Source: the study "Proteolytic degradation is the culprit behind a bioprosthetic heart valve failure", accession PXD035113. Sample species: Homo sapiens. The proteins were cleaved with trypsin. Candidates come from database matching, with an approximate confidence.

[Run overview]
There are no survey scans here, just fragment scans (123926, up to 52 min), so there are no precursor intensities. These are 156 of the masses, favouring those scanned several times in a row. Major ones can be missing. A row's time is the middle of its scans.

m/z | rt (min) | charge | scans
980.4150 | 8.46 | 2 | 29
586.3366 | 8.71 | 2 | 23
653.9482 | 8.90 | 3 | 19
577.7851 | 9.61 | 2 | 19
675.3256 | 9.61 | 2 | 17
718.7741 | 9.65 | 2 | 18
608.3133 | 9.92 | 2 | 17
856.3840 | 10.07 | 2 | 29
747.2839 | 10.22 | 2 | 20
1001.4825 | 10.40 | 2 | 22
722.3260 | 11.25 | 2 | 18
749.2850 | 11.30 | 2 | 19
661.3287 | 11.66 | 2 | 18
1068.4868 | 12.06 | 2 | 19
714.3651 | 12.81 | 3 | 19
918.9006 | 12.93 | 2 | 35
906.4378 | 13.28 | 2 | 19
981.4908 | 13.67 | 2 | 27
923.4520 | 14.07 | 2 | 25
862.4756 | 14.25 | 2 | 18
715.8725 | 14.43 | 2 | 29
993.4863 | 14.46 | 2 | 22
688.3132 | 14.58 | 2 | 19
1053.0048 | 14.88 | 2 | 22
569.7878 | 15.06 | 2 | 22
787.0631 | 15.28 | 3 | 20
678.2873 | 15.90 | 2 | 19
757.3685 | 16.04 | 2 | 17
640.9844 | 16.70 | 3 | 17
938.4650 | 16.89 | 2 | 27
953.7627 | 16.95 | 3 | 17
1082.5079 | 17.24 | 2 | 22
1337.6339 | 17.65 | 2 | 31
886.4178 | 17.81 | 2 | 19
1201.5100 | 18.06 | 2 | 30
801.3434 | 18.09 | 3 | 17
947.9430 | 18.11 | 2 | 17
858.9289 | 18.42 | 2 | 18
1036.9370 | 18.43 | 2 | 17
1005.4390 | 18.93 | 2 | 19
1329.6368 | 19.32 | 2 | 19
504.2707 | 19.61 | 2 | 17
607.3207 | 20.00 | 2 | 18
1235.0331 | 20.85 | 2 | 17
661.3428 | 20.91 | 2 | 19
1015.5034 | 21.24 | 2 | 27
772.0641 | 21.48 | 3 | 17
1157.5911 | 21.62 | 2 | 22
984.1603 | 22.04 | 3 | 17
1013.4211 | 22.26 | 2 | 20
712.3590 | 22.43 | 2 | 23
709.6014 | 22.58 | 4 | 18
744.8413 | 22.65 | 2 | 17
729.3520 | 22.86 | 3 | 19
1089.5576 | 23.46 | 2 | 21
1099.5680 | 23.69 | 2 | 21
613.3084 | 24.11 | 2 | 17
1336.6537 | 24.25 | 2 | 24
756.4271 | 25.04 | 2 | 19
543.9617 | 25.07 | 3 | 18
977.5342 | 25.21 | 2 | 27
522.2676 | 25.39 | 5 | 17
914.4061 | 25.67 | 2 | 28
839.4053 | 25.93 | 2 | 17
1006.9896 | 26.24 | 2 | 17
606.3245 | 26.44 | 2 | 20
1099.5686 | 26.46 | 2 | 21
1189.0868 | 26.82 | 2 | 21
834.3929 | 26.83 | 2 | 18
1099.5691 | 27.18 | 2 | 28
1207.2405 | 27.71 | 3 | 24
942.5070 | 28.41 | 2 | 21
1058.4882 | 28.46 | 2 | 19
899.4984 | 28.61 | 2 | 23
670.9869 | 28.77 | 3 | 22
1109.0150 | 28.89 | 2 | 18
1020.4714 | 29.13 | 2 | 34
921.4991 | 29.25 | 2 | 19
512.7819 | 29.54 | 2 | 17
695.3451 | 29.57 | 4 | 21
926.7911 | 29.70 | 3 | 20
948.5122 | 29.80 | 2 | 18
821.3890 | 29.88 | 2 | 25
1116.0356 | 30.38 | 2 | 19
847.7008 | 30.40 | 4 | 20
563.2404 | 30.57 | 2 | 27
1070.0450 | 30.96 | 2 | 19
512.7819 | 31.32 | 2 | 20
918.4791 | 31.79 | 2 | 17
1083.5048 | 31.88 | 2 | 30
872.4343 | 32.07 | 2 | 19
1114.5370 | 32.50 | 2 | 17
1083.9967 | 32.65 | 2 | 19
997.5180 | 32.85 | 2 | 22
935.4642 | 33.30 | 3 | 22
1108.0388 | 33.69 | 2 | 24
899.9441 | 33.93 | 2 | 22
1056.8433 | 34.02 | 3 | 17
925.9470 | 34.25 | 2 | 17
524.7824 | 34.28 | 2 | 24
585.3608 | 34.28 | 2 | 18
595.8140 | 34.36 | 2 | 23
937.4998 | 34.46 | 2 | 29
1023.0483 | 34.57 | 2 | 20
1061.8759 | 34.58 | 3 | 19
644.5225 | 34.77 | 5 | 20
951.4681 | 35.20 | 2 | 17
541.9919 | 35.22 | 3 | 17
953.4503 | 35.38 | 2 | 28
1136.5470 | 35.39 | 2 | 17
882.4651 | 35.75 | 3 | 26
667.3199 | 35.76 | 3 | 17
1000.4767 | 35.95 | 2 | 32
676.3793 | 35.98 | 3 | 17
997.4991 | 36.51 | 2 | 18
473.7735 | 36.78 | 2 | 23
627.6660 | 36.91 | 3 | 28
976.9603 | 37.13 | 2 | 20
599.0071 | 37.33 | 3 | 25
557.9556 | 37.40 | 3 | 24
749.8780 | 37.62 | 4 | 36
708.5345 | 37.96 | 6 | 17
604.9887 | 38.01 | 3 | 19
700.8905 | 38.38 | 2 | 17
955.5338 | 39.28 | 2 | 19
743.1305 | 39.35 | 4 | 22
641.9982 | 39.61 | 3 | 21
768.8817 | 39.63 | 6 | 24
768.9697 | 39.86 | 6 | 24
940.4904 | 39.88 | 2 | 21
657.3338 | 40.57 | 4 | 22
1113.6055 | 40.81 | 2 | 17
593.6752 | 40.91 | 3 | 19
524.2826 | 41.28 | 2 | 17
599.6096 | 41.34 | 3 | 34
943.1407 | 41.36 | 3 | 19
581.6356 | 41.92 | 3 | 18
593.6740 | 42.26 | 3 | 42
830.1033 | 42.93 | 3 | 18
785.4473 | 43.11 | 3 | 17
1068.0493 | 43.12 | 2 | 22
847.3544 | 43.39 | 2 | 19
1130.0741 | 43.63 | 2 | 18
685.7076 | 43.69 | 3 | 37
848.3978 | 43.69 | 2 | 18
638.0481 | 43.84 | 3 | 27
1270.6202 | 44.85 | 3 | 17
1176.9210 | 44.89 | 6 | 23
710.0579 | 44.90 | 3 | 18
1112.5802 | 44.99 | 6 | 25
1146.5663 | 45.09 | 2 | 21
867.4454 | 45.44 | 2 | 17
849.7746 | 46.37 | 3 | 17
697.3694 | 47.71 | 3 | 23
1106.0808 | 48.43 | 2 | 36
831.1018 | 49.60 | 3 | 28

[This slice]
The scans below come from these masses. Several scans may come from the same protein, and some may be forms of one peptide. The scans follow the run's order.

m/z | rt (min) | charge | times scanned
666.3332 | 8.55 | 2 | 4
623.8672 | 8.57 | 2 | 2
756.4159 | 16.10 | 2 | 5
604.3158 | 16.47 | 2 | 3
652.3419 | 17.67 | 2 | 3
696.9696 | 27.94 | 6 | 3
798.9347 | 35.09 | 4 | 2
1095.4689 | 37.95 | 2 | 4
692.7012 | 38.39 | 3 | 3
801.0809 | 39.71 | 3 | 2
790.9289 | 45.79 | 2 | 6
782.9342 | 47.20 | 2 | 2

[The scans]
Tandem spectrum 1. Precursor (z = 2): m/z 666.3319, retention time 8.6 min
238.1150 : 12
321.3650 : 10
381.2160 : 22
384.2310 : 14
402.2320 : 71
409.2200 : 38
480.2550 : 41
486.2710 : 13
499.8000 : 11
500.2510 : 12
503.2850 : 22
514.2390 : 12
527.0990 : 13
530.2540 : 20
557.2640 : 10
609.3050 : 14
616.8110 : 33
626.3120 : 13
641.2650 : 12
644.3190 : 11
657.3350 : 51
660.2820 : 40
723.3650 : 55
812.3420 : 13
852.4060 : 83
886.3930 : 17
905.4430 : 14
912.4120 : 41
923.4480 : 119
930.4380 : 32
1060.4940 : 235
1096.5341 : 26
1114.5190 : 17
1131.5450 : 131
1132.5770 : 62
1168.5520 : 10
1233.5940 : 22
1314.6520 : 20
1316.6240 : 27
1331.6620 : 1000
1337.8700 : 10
Leading candidate: VTAHAEGYTPSAK
Chance of being right: 99%
Source protein: Adipocyte enhancer-binding protein 1 (AEBP1, Q8IUX7)
Annotation:
| m/z | ion |
|---|---|
| 384.2310 | y4-H2O |
| 402.2320 | y4 |
| 409.2200 | b4 |
| 480.2550 | b5 |
| 503.2850 | y5 |
| 514.2390 | b10++ |
| 557.2640 | y11-H2O++ |
| 609.3050 | b6 |
| 616.8110 | y12++ |
| 657.3350 | parent-H2O++ |
| 723.3650 | y7 |
| 852.4060 | y8 |
| 905.4430 | y9-H2O |
| 912.4120 | b9-H2O |
| 923.4480 | y9 |
| 930.4380 | b9 |
| 1060.4940 | y10 |
| 1114.5190 | b11 |
| 1131.5450 | y11 |
| 1331.6620 | parent |

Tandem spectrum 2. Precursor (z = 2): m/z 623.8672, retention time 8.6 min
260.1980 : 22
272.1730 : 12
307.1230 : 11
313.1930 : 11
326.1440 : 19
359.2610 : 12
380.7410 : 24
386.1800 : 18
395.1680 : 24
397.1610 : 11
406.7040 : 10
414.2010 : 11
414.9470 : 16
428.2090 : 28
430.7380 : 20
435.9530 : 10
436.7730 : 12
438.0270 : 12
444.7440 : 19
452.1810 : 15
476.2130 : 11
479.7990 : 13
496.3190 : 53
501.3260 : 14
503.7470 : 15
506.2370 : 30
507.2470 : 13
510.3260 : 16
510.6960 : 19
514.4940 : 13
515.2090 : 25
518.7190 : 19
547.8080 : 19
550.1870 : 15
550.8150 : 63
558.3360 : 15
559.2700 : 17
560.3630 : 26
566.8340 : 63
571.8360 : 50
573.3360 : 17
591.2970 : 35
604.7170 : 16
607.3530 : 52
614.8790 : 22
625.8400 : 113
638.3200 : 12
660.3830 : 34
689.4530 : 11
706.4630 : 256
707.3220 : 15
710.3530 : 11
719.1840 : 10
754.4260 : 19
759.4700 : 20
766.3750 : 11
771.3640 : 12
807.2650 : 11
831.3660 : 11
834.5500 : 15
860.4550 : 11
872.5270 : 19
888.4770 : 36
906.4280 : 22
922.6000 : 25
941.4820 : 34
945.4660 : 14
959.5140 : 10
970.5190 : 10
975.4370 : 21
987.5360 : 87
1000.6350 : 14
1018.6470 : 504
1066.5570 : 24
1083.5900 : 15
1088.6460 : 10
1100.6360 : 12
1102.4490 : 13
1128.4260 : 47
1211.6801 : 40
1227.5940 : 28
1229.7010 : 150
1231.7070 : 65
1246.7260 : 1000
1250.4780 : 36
Leading candidate: NNPSKPLHVIK
Chance of being right: 99%
Source protein: WD repeat-containing protein 1 (WDR1, O75083)
Annotation:
| m/z | ion |
|---|---|
| 260.1980 | y2 |
| 326.1440 | b3 |
| 359.2610 | y3 |
| 395.1680 | b4-H2O |
| 444.7440 | b8++ |
| 496.3190 | y4 |
| 550.8150 | b10++ |
| 558.3360 | y10-NH3++ |
| 638.3200 | b6 |
| 660.3830 | int PSKPLH |
| 706.4630 | y6 |
| 834.5500 | y7 |
| 888.4770 | b8 |
| 970.5190 | b9-NH3 |
| 987.5360 | b9 |
| 1000.6350 | y9-H2O |
| 1018.6470 | y9 |
| 1083.5900 | b10-NH3 |
| 1100.6360 | b10 |
| 1246.7260 | parent |

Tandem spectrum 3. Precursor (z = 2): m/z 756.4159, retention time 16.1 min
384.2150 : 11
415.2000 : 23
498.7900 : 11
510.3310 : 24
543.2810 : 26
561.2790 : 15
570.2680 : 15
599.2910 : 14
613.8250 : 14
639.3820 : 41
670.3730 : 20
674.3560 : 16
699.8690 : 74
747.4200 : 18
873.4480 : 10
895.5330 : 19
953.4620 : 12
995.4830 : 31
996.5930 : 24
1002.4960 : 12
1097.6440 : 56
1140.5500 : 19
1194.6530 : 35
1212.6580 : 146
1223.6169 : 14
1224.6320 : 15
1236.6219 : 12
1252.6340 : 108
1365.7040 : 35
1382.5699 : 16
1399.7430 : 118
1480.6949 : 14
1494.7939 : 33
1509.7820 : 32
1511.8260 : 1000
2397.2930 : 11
Leading candidate: IWDTTQKEHLLK
Chance of being right: 99%
Source protein: WD repeat-containing protein 1 (WDR1, O75083)
Annotation:
| m/z | ion |
|---|---|
| 415.2000 | b3 |
| 498.7900 | y8++ |
| 510.3310 | y4 |
| 561.2790 | b9-H2O++ |
| 570.2680 | b9++ |
| 599.2910 | b5-H2O |
| 639.3820 | y5 |
| 674.3560 | b11-H2O++ |
| 699.8690 | y11++ |
| 747.4200 | parent-H2O++ |
| 873.4480 | b7 |
| 895.5330 | y7 |
| 996.5930 | y8 |
| 1002.4960 | b8 |
| 1097.6440 | y9 |
| 1194.6530 | y10-H2O |
| 1212.6580 | y10 |
| 1224.6320 | a10 |
| 1252.6340 | b10 |
| 1365.7040 | b11 |
| 1511.8260 | parent |

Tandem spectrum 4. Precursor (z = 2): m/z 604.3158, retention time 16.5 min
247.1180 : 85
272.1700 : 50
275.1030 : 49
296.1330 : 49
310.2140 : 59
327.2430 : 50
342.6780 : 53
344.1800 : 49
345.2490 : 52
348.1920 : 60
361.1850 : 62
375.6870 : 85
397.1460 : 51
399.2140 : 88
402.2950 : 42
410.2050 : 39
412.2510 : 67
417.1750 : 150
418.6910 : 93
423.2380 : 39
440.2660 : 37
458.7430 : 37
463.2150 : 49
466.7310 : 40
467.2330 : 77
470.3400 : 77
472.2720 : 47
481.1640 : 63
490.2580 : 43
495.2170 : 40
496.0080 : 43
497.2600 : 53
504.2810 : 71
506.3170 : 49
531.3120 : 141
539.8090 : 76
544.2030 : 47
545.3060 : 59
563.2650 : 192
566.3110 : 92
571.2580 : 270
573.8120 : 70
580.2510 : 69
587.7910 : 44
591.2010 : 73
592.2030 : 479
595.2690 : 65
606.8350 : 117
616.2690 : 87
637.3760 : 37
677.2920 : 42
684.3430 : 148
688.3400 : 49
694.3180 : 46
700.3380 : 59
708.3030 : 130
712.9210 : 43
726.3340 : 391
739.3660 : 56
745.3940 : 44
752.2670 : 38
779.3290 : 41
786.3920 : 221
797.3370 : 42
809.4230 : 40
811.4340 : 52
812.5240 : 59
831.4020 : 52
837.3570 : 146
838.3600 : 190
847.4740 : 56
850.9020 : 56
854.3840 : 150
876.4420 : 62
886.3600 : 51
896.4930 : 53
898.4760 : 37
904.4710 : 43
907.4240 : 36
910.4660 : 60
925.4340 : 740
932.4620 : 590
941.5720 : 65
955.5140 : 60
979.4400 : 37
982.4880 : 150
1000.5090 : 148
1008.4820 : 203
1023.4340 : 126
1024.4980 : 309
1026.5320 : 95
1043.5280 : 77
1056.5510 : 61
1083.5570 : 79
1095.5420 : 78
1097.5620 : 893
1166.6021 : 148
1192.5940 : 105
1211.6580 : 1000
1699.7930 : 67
Leading candidate: FKFTIGDHSR
Chance of being right: 90%
Source protein: WD repeat-containing protein 1 (WDR1, O75083)
Annotation:
| m/z | ion |
|---|---|
| 342.6780 | y6++ |
| 399.2140 | y3 |
| 423.2380 | b3 |
| 466.7310 | y8++ |
| 571.2580 | y5 |
| 637.3760 | b5 |
| 684.3430 | y6 |
| 809.4230 | b7 |
| 932.4620 | y8 |
| 1043.5280 | y9-NH3 |
Likely interfering peptide: IAVAQYSDDVK [z=2] - y5 563.2650, y6 726.3340, y8 925.4340, y9 1024.4980, y10 1095.5420

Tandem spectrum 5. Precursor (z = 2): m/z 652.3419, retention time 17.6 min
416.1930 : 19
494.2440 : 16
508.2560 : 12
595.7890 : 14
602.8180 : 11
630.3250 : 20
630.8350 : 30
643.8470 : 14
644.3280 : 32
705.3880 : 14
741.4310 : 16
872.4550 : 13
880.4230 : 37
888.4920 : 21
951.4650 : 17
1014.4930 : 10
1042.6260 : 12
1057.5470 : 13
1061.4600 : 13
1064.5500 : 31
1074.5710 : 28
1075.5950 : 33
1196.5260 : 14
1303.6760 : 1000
Leading candidate: TQWIEVDTRR
Chance of being right: 60%
Source protein: Adipocyte enhancer-binding protein 1 (AEBP1, Q8IUX7), if the peptide is right
Annotation:
| m/z | ion |
|---|---|
| 416.1930 | b3 |
| 888.4920 | y7 |
| 1057.5470 | y8-NH3 |
| 1074.5710 | y8 |
| 1303.6760 | parent |

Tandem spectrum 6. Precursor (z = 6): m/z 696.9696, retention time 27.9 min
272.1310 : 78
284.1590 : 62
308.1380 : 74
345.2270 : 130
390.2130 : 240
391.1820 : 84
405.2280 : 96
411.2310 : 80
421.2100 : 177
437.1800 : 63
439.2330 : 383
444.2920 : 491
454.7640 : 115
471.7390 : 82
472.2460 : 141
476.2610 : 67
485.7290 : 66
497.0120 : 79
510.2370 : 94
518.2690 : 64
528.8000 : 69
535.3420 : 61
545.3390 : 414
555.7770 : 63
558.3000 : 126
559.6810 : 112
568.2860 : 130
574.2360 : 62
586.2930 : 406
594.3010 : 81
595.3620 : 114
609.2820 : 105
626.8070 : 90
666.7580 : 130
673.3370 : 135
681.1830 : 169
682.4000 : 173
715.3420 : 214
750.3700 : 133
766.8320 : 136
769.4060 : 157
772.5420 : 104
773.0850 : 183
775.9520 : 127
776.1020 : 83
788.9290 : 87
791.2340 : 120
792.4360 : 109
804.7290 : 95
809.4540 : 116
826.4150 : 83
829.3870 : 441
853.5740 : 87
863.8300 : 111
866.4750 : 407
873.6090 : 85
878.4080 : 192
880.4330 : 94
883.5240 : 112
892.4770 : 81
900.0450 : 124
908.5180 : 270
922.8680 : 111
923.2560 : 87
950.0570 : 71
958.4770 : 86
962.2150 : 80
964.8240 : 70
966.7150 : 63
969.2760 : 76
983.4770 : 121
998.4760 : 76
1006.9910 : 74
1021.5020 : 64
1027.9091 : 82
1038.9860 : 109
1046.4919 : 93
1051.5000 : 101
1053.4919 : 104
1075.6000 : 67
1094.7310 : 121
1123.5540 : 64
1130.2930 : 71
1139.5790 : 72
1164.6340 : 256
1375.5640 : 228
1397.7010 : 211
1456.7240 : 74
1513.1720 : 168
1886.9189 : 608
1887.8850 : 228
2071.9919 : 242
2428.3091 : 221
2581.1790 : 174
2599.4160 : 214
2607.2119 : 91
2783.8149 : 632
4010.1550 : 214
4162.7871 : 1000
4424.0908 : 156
Leading candidate: unknown

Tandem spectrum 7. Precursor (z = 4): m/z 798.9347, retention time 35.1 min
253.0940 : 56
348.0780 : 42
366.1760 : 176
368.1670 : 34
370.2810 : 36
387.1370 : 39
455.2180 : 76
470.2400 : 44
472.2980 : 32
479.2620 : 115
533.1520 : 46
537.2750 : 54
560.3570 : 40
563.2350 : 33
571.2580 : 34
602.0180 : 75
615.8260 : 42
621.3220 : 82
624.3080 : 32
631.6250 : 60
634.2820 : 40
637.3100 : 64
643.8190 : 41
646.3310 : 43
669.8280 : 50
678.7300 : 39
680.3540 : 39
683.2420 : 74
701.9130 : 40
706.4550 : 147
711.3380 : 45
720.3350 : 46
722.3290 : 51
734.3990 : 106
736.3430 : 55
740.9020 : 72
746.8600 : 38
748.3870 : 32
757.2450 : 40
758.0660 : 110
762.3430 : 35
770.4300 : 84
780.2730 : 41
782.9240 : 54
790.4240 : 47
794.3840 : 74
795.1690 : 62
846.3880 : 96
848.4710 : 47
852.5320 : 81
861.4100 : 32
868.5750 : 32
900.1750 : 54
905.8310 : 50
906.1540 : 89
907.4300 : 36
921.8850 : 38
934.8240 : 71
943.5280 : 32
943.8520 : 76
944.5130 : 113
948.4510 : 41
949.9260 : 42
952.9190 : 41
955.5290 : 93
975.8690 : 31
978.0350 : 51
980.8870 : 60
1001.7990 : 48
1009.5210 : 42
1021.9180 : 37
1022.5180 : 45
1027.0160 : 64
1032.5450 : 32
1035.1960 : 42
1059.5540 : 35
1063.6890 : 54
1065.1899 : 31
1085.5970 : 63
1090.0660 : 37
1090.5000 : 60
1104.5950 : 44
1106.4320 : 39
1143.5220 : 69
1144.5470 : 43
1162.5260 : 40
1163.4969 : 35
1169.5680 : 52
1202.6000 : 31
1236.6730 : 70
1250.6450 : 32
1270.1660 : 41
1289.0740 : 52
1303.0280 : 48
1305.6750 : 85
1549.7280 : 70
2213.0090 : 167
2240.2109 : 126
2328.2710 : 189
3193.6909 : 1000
Leading candidate: DHLLSVSLSGYINYLDRNNPSKPLHVIK
Chance of being right: 90%
Source protein: WD repeat-containing protein 1 (WDR1, O75083)
Annotation:
| m/z | ion |
|---|---|
| 253.0940 | b2 |
| 366.1760 | b3 |
| 479.2620 | b4 |
| 701.9130 | y12++ |
| 706.4550 | y6 |
| 980.8870 | y26+++ |
| 1009.5210 | b10 |
| 1022.5180 | b18-NH3++ |
| 2328.2710 | y20 |

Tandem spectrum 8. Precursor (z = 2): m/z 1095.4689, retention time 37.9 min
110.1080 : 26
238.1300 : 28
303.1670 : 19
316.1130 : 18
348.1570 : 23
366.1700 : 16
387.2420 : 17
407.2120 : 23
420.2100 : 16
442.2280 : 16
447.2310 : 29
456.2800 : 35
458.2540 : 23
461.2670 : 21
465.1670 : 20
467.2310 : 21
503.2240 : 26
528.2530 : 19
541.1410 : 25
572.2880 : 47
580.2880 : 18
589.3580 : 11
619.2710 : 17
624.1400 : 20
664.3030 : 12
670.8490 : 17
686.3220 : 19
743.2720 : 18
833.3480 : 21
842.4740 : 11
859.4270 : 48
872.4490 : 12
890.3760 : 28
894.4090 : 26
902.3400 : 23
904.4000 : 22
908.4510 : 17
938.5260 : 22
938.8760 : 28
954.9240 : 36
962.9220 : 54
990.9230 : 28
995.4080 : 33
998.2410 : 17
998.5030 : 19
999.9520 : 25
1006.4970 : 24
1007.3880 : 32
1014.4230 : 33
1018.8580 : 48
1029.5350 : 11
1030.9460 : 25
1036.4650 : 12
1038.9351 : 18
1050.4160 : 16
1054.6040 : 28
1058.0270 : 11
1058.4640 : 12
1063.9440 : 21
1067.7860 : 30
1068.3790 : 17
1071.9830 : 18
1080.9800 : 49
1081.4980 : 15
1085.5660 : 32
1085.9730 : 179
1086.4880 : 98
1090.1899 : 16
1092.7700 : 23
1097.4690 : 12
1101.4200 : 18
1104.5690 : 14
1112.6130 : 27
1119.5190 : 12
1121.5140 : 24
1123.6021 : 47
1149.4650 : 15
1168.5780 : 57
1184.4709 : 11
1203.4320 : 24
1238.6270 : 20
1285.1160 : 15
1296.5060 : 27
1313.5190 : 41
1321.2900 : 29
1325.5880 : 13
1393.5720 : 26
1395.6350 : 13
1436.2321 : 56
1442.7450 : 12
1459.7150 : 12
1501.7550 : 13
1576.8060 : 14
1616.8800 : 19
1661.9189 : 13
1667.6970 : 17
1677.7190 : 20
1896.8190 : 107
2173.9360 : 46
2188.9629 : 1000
Leading candidate: no confident match

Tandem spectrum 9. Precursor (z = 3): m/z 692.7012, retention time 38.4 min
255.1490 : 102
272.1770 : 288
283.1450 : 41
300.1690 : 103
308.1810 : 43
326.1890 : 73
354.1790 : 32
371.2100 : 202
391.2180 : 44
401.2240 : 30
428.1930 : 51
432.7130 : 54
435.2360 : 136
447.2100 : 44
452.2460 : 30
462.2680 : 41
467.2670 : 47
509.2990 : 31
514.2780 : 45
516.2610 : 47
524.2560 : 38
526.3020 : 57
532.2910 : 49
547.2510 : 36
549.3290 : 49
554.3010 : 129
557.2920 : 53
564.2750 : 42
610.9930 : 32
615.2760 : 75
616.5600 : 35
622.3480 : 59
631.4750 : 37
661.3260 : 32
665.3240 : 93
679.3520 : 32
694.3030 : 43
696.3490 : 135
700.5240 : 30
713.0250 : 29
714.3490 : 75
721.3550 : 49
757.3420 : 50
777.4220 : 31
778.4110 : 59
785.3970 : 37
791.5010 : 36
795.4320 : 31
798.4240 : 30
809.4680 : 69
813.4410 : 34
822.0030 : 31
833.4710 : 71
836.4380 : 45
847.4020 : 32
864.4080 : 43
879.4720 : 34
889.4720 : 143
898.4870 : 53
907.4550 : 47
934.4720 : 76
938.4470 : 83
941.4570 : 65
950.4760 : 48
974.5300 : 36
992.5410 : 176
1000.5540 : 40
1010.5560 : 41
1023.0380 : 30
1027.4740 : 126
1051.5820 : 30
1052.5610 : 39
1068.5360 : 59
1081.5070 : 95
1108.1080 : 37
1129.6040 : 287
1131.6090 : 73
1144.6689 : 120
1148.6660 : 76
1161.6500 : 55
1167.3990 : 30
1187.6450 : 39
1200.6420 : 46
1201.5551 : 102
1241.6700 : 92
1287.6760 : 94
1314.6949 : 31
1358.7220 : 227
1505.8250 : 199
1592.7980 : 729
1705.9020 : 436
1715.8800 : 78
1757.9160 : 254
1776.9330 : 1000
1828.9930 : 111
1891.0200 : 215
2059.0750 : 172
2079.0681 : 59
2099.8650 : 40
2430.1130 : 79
Leading candidate: WLAISFASAHLTLTEPYR
Chance of being right: 98%
Source protein: Adipocyte enhancer-binding protein 1 (AEBP1, Q8IUX7)
Annotation:
| m/z | ion |
|---|---|
| 272.1770 | a2 |
| 300.1690 | b2 |
| 371.2100 | b3 |
| 435.2360 | y3 |
| 547.2510 | y4-NH3 |
| 564.2750 | y4 |
| 665.3240 | y5 |
| 778.4110 | y6 |
| 879.4720 | y7 |
| 974.5300 | y8-H2O |
| 992.5410 | y8 |
| 1129.6040 | y9 |
| 1200.6420 | y10 |
| 1287.6760 | y11 |
| 1358.7220 | y12 |
| 1592.7980 | y14 |
| 1705.9020 | y15 |
| 1776.9330 | y16 |

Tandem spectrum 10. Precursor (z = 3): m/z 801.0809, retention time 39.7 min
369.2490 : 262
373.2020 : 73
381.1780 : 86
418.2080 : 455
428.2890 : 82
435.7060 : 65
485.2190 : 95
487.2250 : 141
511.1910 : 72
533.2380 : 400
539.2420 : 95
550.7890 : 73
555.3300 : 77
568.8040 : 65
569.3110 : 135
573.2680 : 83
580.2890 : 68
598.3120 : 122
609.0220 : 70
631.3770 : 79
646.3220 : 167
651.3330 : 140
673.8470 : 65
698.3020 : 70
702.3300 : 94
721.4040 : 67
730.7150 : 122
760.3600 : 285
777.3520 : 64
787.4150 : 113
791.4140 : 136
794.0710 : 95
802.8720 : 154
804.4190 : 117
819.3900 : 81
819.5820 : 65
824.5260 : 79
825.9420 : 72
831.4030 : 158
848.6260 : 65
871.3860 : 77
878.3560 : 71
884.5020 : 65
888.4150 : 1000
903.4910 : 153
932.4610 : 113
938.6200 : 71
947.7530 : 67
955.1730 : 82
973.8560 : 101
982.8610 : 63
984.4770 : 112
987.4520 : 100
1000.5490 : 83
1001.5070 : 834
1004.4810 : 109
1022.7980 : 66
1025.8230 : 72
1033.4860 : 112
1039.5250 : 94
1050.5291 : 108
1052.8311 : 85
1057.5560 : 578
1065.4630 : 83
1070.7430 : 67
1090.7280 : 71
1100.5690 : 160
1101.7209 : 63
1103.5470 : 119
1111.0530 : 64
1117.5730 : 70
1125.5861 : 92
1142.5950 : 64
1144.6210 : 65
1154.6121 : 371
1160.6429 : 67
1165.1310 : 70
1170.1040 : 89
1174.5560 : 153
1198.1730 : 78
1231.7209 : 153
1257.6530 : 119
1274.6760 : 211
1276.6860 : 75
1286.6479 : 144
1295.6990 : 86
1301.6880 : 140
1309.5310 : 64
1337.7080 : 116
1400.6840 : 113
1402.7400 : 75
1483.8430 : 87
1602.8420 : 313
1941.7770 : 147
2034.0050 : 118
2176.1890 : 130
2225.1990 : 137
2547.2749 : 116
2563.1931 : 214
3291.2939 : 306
Leading candidate: AIIAWMEKNPFVLGANLN[Deamidated]GGER
Chance of being right: 99%
Source protein: Adipocyte enhancer-binding protein 1 (AEBP1, Q8IUX7)
Annotation:
| m/z | ion |
|---|---|
| 369.2490 | b4 |
| 418.2080 | y4 |
| 435.7060 | y9-H2O++ |
| 533.2380 | y5 |
| 550.7890 | y11++ |
| 555.3300 | b5 |
| 568.8040 | b10-H2O++ |
| 646.3220 | y6 |
| 651.3330 | b11++ |
| 760.3600 | y7 |
| 831.4030 | y8 |
| 871.3860 | y9-NH3 |
| 888.4150 | y9 |
| 984.4770 | y10-NH3 |
| 1001.5070 | y10 |
| 1039.5250 | b9-H2O |
| 1057.5560 | b9 |
| 1100.5690 | y11 |
| 1154.6121 | b10 |
| 1301.6880 | b11 |

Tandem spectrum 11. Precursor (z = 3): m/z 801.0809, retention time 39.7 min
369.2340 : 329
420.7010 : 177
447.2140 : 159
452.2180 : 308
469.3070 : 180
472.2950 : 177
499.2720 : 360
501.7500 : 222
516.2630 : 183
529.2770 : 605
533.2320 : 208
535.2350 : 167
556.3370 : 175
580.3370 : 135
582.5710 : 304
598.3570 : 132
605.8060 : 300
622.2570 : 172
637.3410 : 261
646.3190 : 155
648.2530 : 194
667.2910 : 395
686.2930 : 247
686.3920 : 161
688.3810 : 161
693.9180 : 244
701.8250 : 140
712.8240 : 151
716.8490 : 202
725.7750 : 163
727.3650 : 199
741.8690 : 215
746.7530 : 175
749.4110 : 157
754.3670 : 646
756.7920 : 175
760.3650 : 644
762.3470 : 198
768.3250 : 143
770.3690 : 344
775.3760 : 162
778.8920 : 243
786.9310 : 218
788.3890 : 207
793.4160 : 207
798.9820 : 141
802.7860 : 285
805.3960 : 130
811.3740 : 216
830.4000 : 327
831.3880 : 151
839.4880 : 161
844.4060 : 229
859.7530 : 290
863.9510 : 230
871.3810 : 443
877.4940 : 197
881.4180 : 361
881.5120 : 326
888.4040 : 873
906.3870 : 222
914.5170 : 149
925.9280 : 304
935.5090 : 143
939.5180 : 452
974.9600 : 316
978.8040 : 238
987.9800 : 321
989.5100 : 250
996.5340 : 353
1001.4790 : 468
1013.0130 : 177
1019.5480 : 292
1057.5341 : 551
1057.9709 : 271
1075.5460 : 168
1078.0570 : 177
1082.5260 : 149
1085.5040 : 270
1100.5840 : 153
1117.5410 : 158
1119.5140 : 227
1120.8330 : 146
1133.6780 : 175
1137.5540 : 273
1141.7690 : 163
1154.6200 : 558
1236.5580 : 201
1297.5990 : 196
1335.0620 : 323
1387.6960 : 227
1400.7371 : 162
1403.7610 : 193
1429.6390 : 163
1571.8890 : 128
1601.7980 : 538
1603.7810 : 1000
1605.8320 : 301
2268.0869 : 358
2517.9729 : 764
Same precursor as scan 10 and at about the same time. Shared peaks include that scan's b9, b10, y5, y6, y7, y8, y9 and y11.
Leading candidate: AIIAWMEKNPFVLGANLN[Deamidated]GGER
Chance of being right: 85%
Source protein: Adipocyte enhancer-binding protein 1 (AEBP1, Q8IUX7)
Annotation:
| m/z | ion |
|---|---|
| 529.2770 | b9++ |
| 533.2320 | y5 |
| 646.3190 | y6 |
| 760.3650 | y7 |
| 831.3880 | y8 |
| 871.3810 | y9-NH3 |
| 888.4040 | y9 |
| 1057.5341 | b9 |
| 1100.5840 | y11 |
| 1137.5540 | b10-NH3 |
| 1154.6200 | b10 |
| 1400.7371 | b12 |

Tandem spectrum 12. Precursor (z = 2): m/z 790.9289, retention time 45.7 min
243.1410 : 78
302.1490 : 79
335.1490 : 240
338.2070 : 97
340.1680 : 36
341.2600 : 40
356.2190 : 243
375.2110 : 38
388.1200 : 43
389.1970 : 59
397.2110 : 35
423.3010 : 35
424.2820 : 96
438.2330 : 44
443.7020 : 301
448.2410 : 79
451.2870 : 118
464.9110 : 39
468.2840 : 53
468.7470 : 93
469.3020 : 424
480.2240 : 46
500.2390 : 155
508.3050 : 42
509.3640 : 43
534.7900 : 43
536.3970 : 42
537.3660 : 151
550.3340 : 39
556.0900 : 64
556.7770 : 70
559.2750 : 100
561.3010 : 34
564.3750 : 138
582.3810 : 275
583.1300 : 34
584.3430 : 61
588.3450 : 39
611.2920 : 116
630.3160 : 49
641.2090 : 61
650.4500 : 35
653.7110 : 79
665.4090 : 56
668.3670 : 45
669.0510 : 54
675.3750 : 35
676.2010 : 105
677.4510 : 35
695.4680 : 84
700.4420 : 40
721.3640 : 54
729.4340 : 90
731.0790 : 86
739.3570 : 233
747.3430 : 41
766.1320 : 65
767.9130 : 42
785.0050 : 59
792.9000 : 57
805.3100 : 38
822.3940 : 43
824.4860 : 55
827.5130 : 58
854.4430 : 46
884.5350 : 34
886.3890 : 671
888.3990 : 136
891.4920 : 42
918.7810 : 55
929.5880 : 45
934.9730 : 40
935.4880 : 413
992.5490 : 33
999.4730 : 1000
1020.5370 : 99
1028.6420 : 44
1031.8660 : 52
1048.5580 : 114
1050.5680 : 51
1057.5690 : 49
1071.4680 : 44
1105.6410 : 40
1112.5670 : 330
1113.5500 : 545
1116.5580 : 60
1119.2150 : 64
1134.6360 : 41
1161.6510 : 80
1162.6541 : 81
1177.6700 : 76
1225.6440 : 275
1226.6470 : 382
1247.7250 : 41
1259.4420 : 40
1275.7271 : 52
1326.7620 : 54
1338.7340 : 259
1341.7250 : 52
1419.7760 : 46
Leading candidate: ELLLLLM[Oxidation]QYLC[Carbamidomethyl]R
Chance of being right: 99%
Source protein: Adipocyte enhancer-binding protein 1 (AEBP1, Q8IUX7)
Annotation:
| m/z | ion |
|---|---|
| 335.1490 | y2 |
| 338.2070 | b3-H2O |
| 356.2190 | b3 |
| 443.7020 | y6++ |
| 448.2410 | y3 |
| 451.2870 | b4-H2O |
| 469.3020 | b4 |
| 500.2390 | y7++ |
| 556.7770 | y8++ |
| 564.3750 | b5-H2O |
| 582.3810 | b5 |
| 611.2920 | y4 |
| 677.4510 | b6-H2O |
| 695.4680 | b6 |
| 739.3570 | y5 |
| 822.3940 | y6-CH4SO |
| 824.4860 | b7-H2O |
| 886.3890 | y6 |
| 999.4730 | y7 |
| 1048.5580 | y8-CH4SO |
| 1112.5670 | y8 |
| 1161.6510 | y9-CH4SO |
| 1162.6541 | y9-CH4SO isotope |
| 1225.6440 | y9 |
| 1226.6470 | y9 isotope |
| 1338.7340 | y10 |

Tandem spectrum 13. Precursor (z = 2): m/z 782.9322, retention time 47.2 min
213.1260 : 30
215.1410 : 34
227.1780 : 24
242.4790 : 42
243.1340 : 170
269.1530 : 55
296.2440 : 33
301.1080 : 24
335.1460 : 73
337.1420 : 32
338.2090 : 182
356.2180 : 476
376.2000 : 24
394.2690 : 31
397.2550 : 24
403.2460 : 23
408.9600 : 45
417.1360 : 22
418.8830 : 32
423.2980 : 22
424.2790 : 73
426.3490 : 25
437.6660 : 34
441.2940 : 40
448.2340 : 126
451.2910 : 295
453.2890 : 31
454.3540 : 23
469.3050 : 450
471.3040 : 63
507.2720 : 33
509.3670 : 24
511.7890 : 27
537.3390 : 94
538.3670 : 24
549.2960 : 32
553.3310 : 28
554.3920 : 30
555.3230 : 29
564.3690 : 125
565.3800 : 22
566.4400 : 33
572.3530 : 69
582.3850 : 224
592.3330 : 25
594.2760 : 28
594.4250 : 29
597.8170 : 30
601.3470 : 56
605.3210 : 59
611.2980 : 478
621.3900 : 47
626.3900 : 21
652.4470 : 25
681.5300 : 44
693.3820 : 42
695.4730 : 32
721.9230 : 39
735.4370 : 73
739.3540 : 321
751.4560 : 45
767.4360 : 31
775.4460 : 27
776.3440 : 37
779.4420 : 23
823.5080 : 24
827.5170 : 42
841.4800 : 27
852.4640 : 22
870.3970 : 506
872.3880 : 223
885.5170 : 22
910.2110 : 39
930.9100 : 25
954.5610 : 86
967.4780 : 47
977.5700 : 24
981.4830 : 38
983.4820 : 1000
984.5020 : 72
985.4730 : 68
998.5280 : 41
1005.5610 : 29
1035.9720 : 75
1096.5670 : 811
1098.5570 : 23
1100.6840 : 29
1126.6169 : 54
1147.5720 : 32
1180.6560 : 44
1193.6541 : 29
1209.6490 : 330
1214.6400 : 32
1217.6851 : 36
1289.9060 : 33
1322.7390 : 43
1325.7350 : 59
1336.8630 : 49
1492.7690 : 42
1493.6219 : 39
Against scan 12, the neutral mass is about 15.99 Da lighter. Recurring here: that scan's b3, b4, b5, b6, y2, y3, y4 and y5. Moved by the same mass: scan 12's y6 to 870.3970, y7 to 983.4820, y8 to 1096.5670, y9 to 1209.6490, y10 to 1322.7390.
Leading candidate: ELLLLLMQYLC[Carbamidomethyl]R
Chance of being right: 99%
Source protein: Adipocyte enhancer-binding protein 1 (AEBP1, Q8IUX7)
Annotation:
| m/z | ion |
|---|---|
| 215.1410 | a2 |
| 243.1340 | b2 |
| 335.1460 | y2 |
| 338.2090 | b3-H2O |
| 356.2180 | b3 |
| 448.2340 | y3 |
| 451.2910 | b4-H2O |
| 469.3050 | b4 |
| 471.3040 | int LLLM |
| 554.3920 | a5 |
| 564.3690 | b5-H2O |
| 582.3850 | b5 |
| 594.2760 | y4-NH3 |
| 605.3210 | y9++ |
| 611.2980 | y4 |
| 695.4730 | b6 |
| 739.3540 | y5 |
| 870.3970 | y6 |
| 954.5610 | b8 |
| 983.4820 | y7 |
| 1096.5670 | y8 |
| 1209.6490 | y9 |
| 1322.7390 | y10 |

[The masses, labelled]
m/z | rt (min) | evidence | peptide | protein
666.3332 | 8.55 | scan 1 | VTAHAEGYTPSAK | AEBP1
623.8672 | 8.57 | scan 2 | NNPSKPLHVIK | WDR1
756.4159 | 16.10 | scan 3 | IWDTTQKEHLLK | WDR1
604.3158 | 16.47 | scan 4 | FKFTIGDHSR | WDR1
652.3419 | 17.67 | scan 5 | TQWIEVDTRR (uncertain) | AEBP1, if the peptide is right
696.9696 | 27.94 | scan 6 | no label | -
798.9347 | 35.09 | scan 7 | DHLLSVSLSGYINYLDRNNPSKPLHVIK | WDR1
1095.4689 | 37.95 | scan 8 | no label | -
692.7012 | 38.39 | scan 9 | WLAISFASAHLTLTEPYR | AEBP1
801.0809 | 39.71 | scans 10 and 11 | AIIAWMEKNPFVLGANLN[Deamidated]GGER | AEBP1
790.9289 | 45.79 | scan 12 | ELLLLLM[Oxidation]QYLC[Carbamidomethyl]R | AEBP1
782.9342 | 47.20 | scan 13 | ELLLLLMQYLC[Carbamidomethyl]R | AEBP1

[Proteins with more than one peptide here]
- Scans 1, 9, 10, 11, 12 and 13: 4 peptides of Adipocyte enhancer-binding protein 1 (AEBP1, Q8IUX7). These scans cover residues 633-644, 746-767, 814-831 and 953-965 of its 1158 residues. Scan 5 may belong here too.
- Scans 2, 3, 4 and 7: 4 peptides of WD repeat-containing protein 1 (WDR1, O75083). These scans cover residues 84-95, 181-190 and 290-317 of its 606 residues.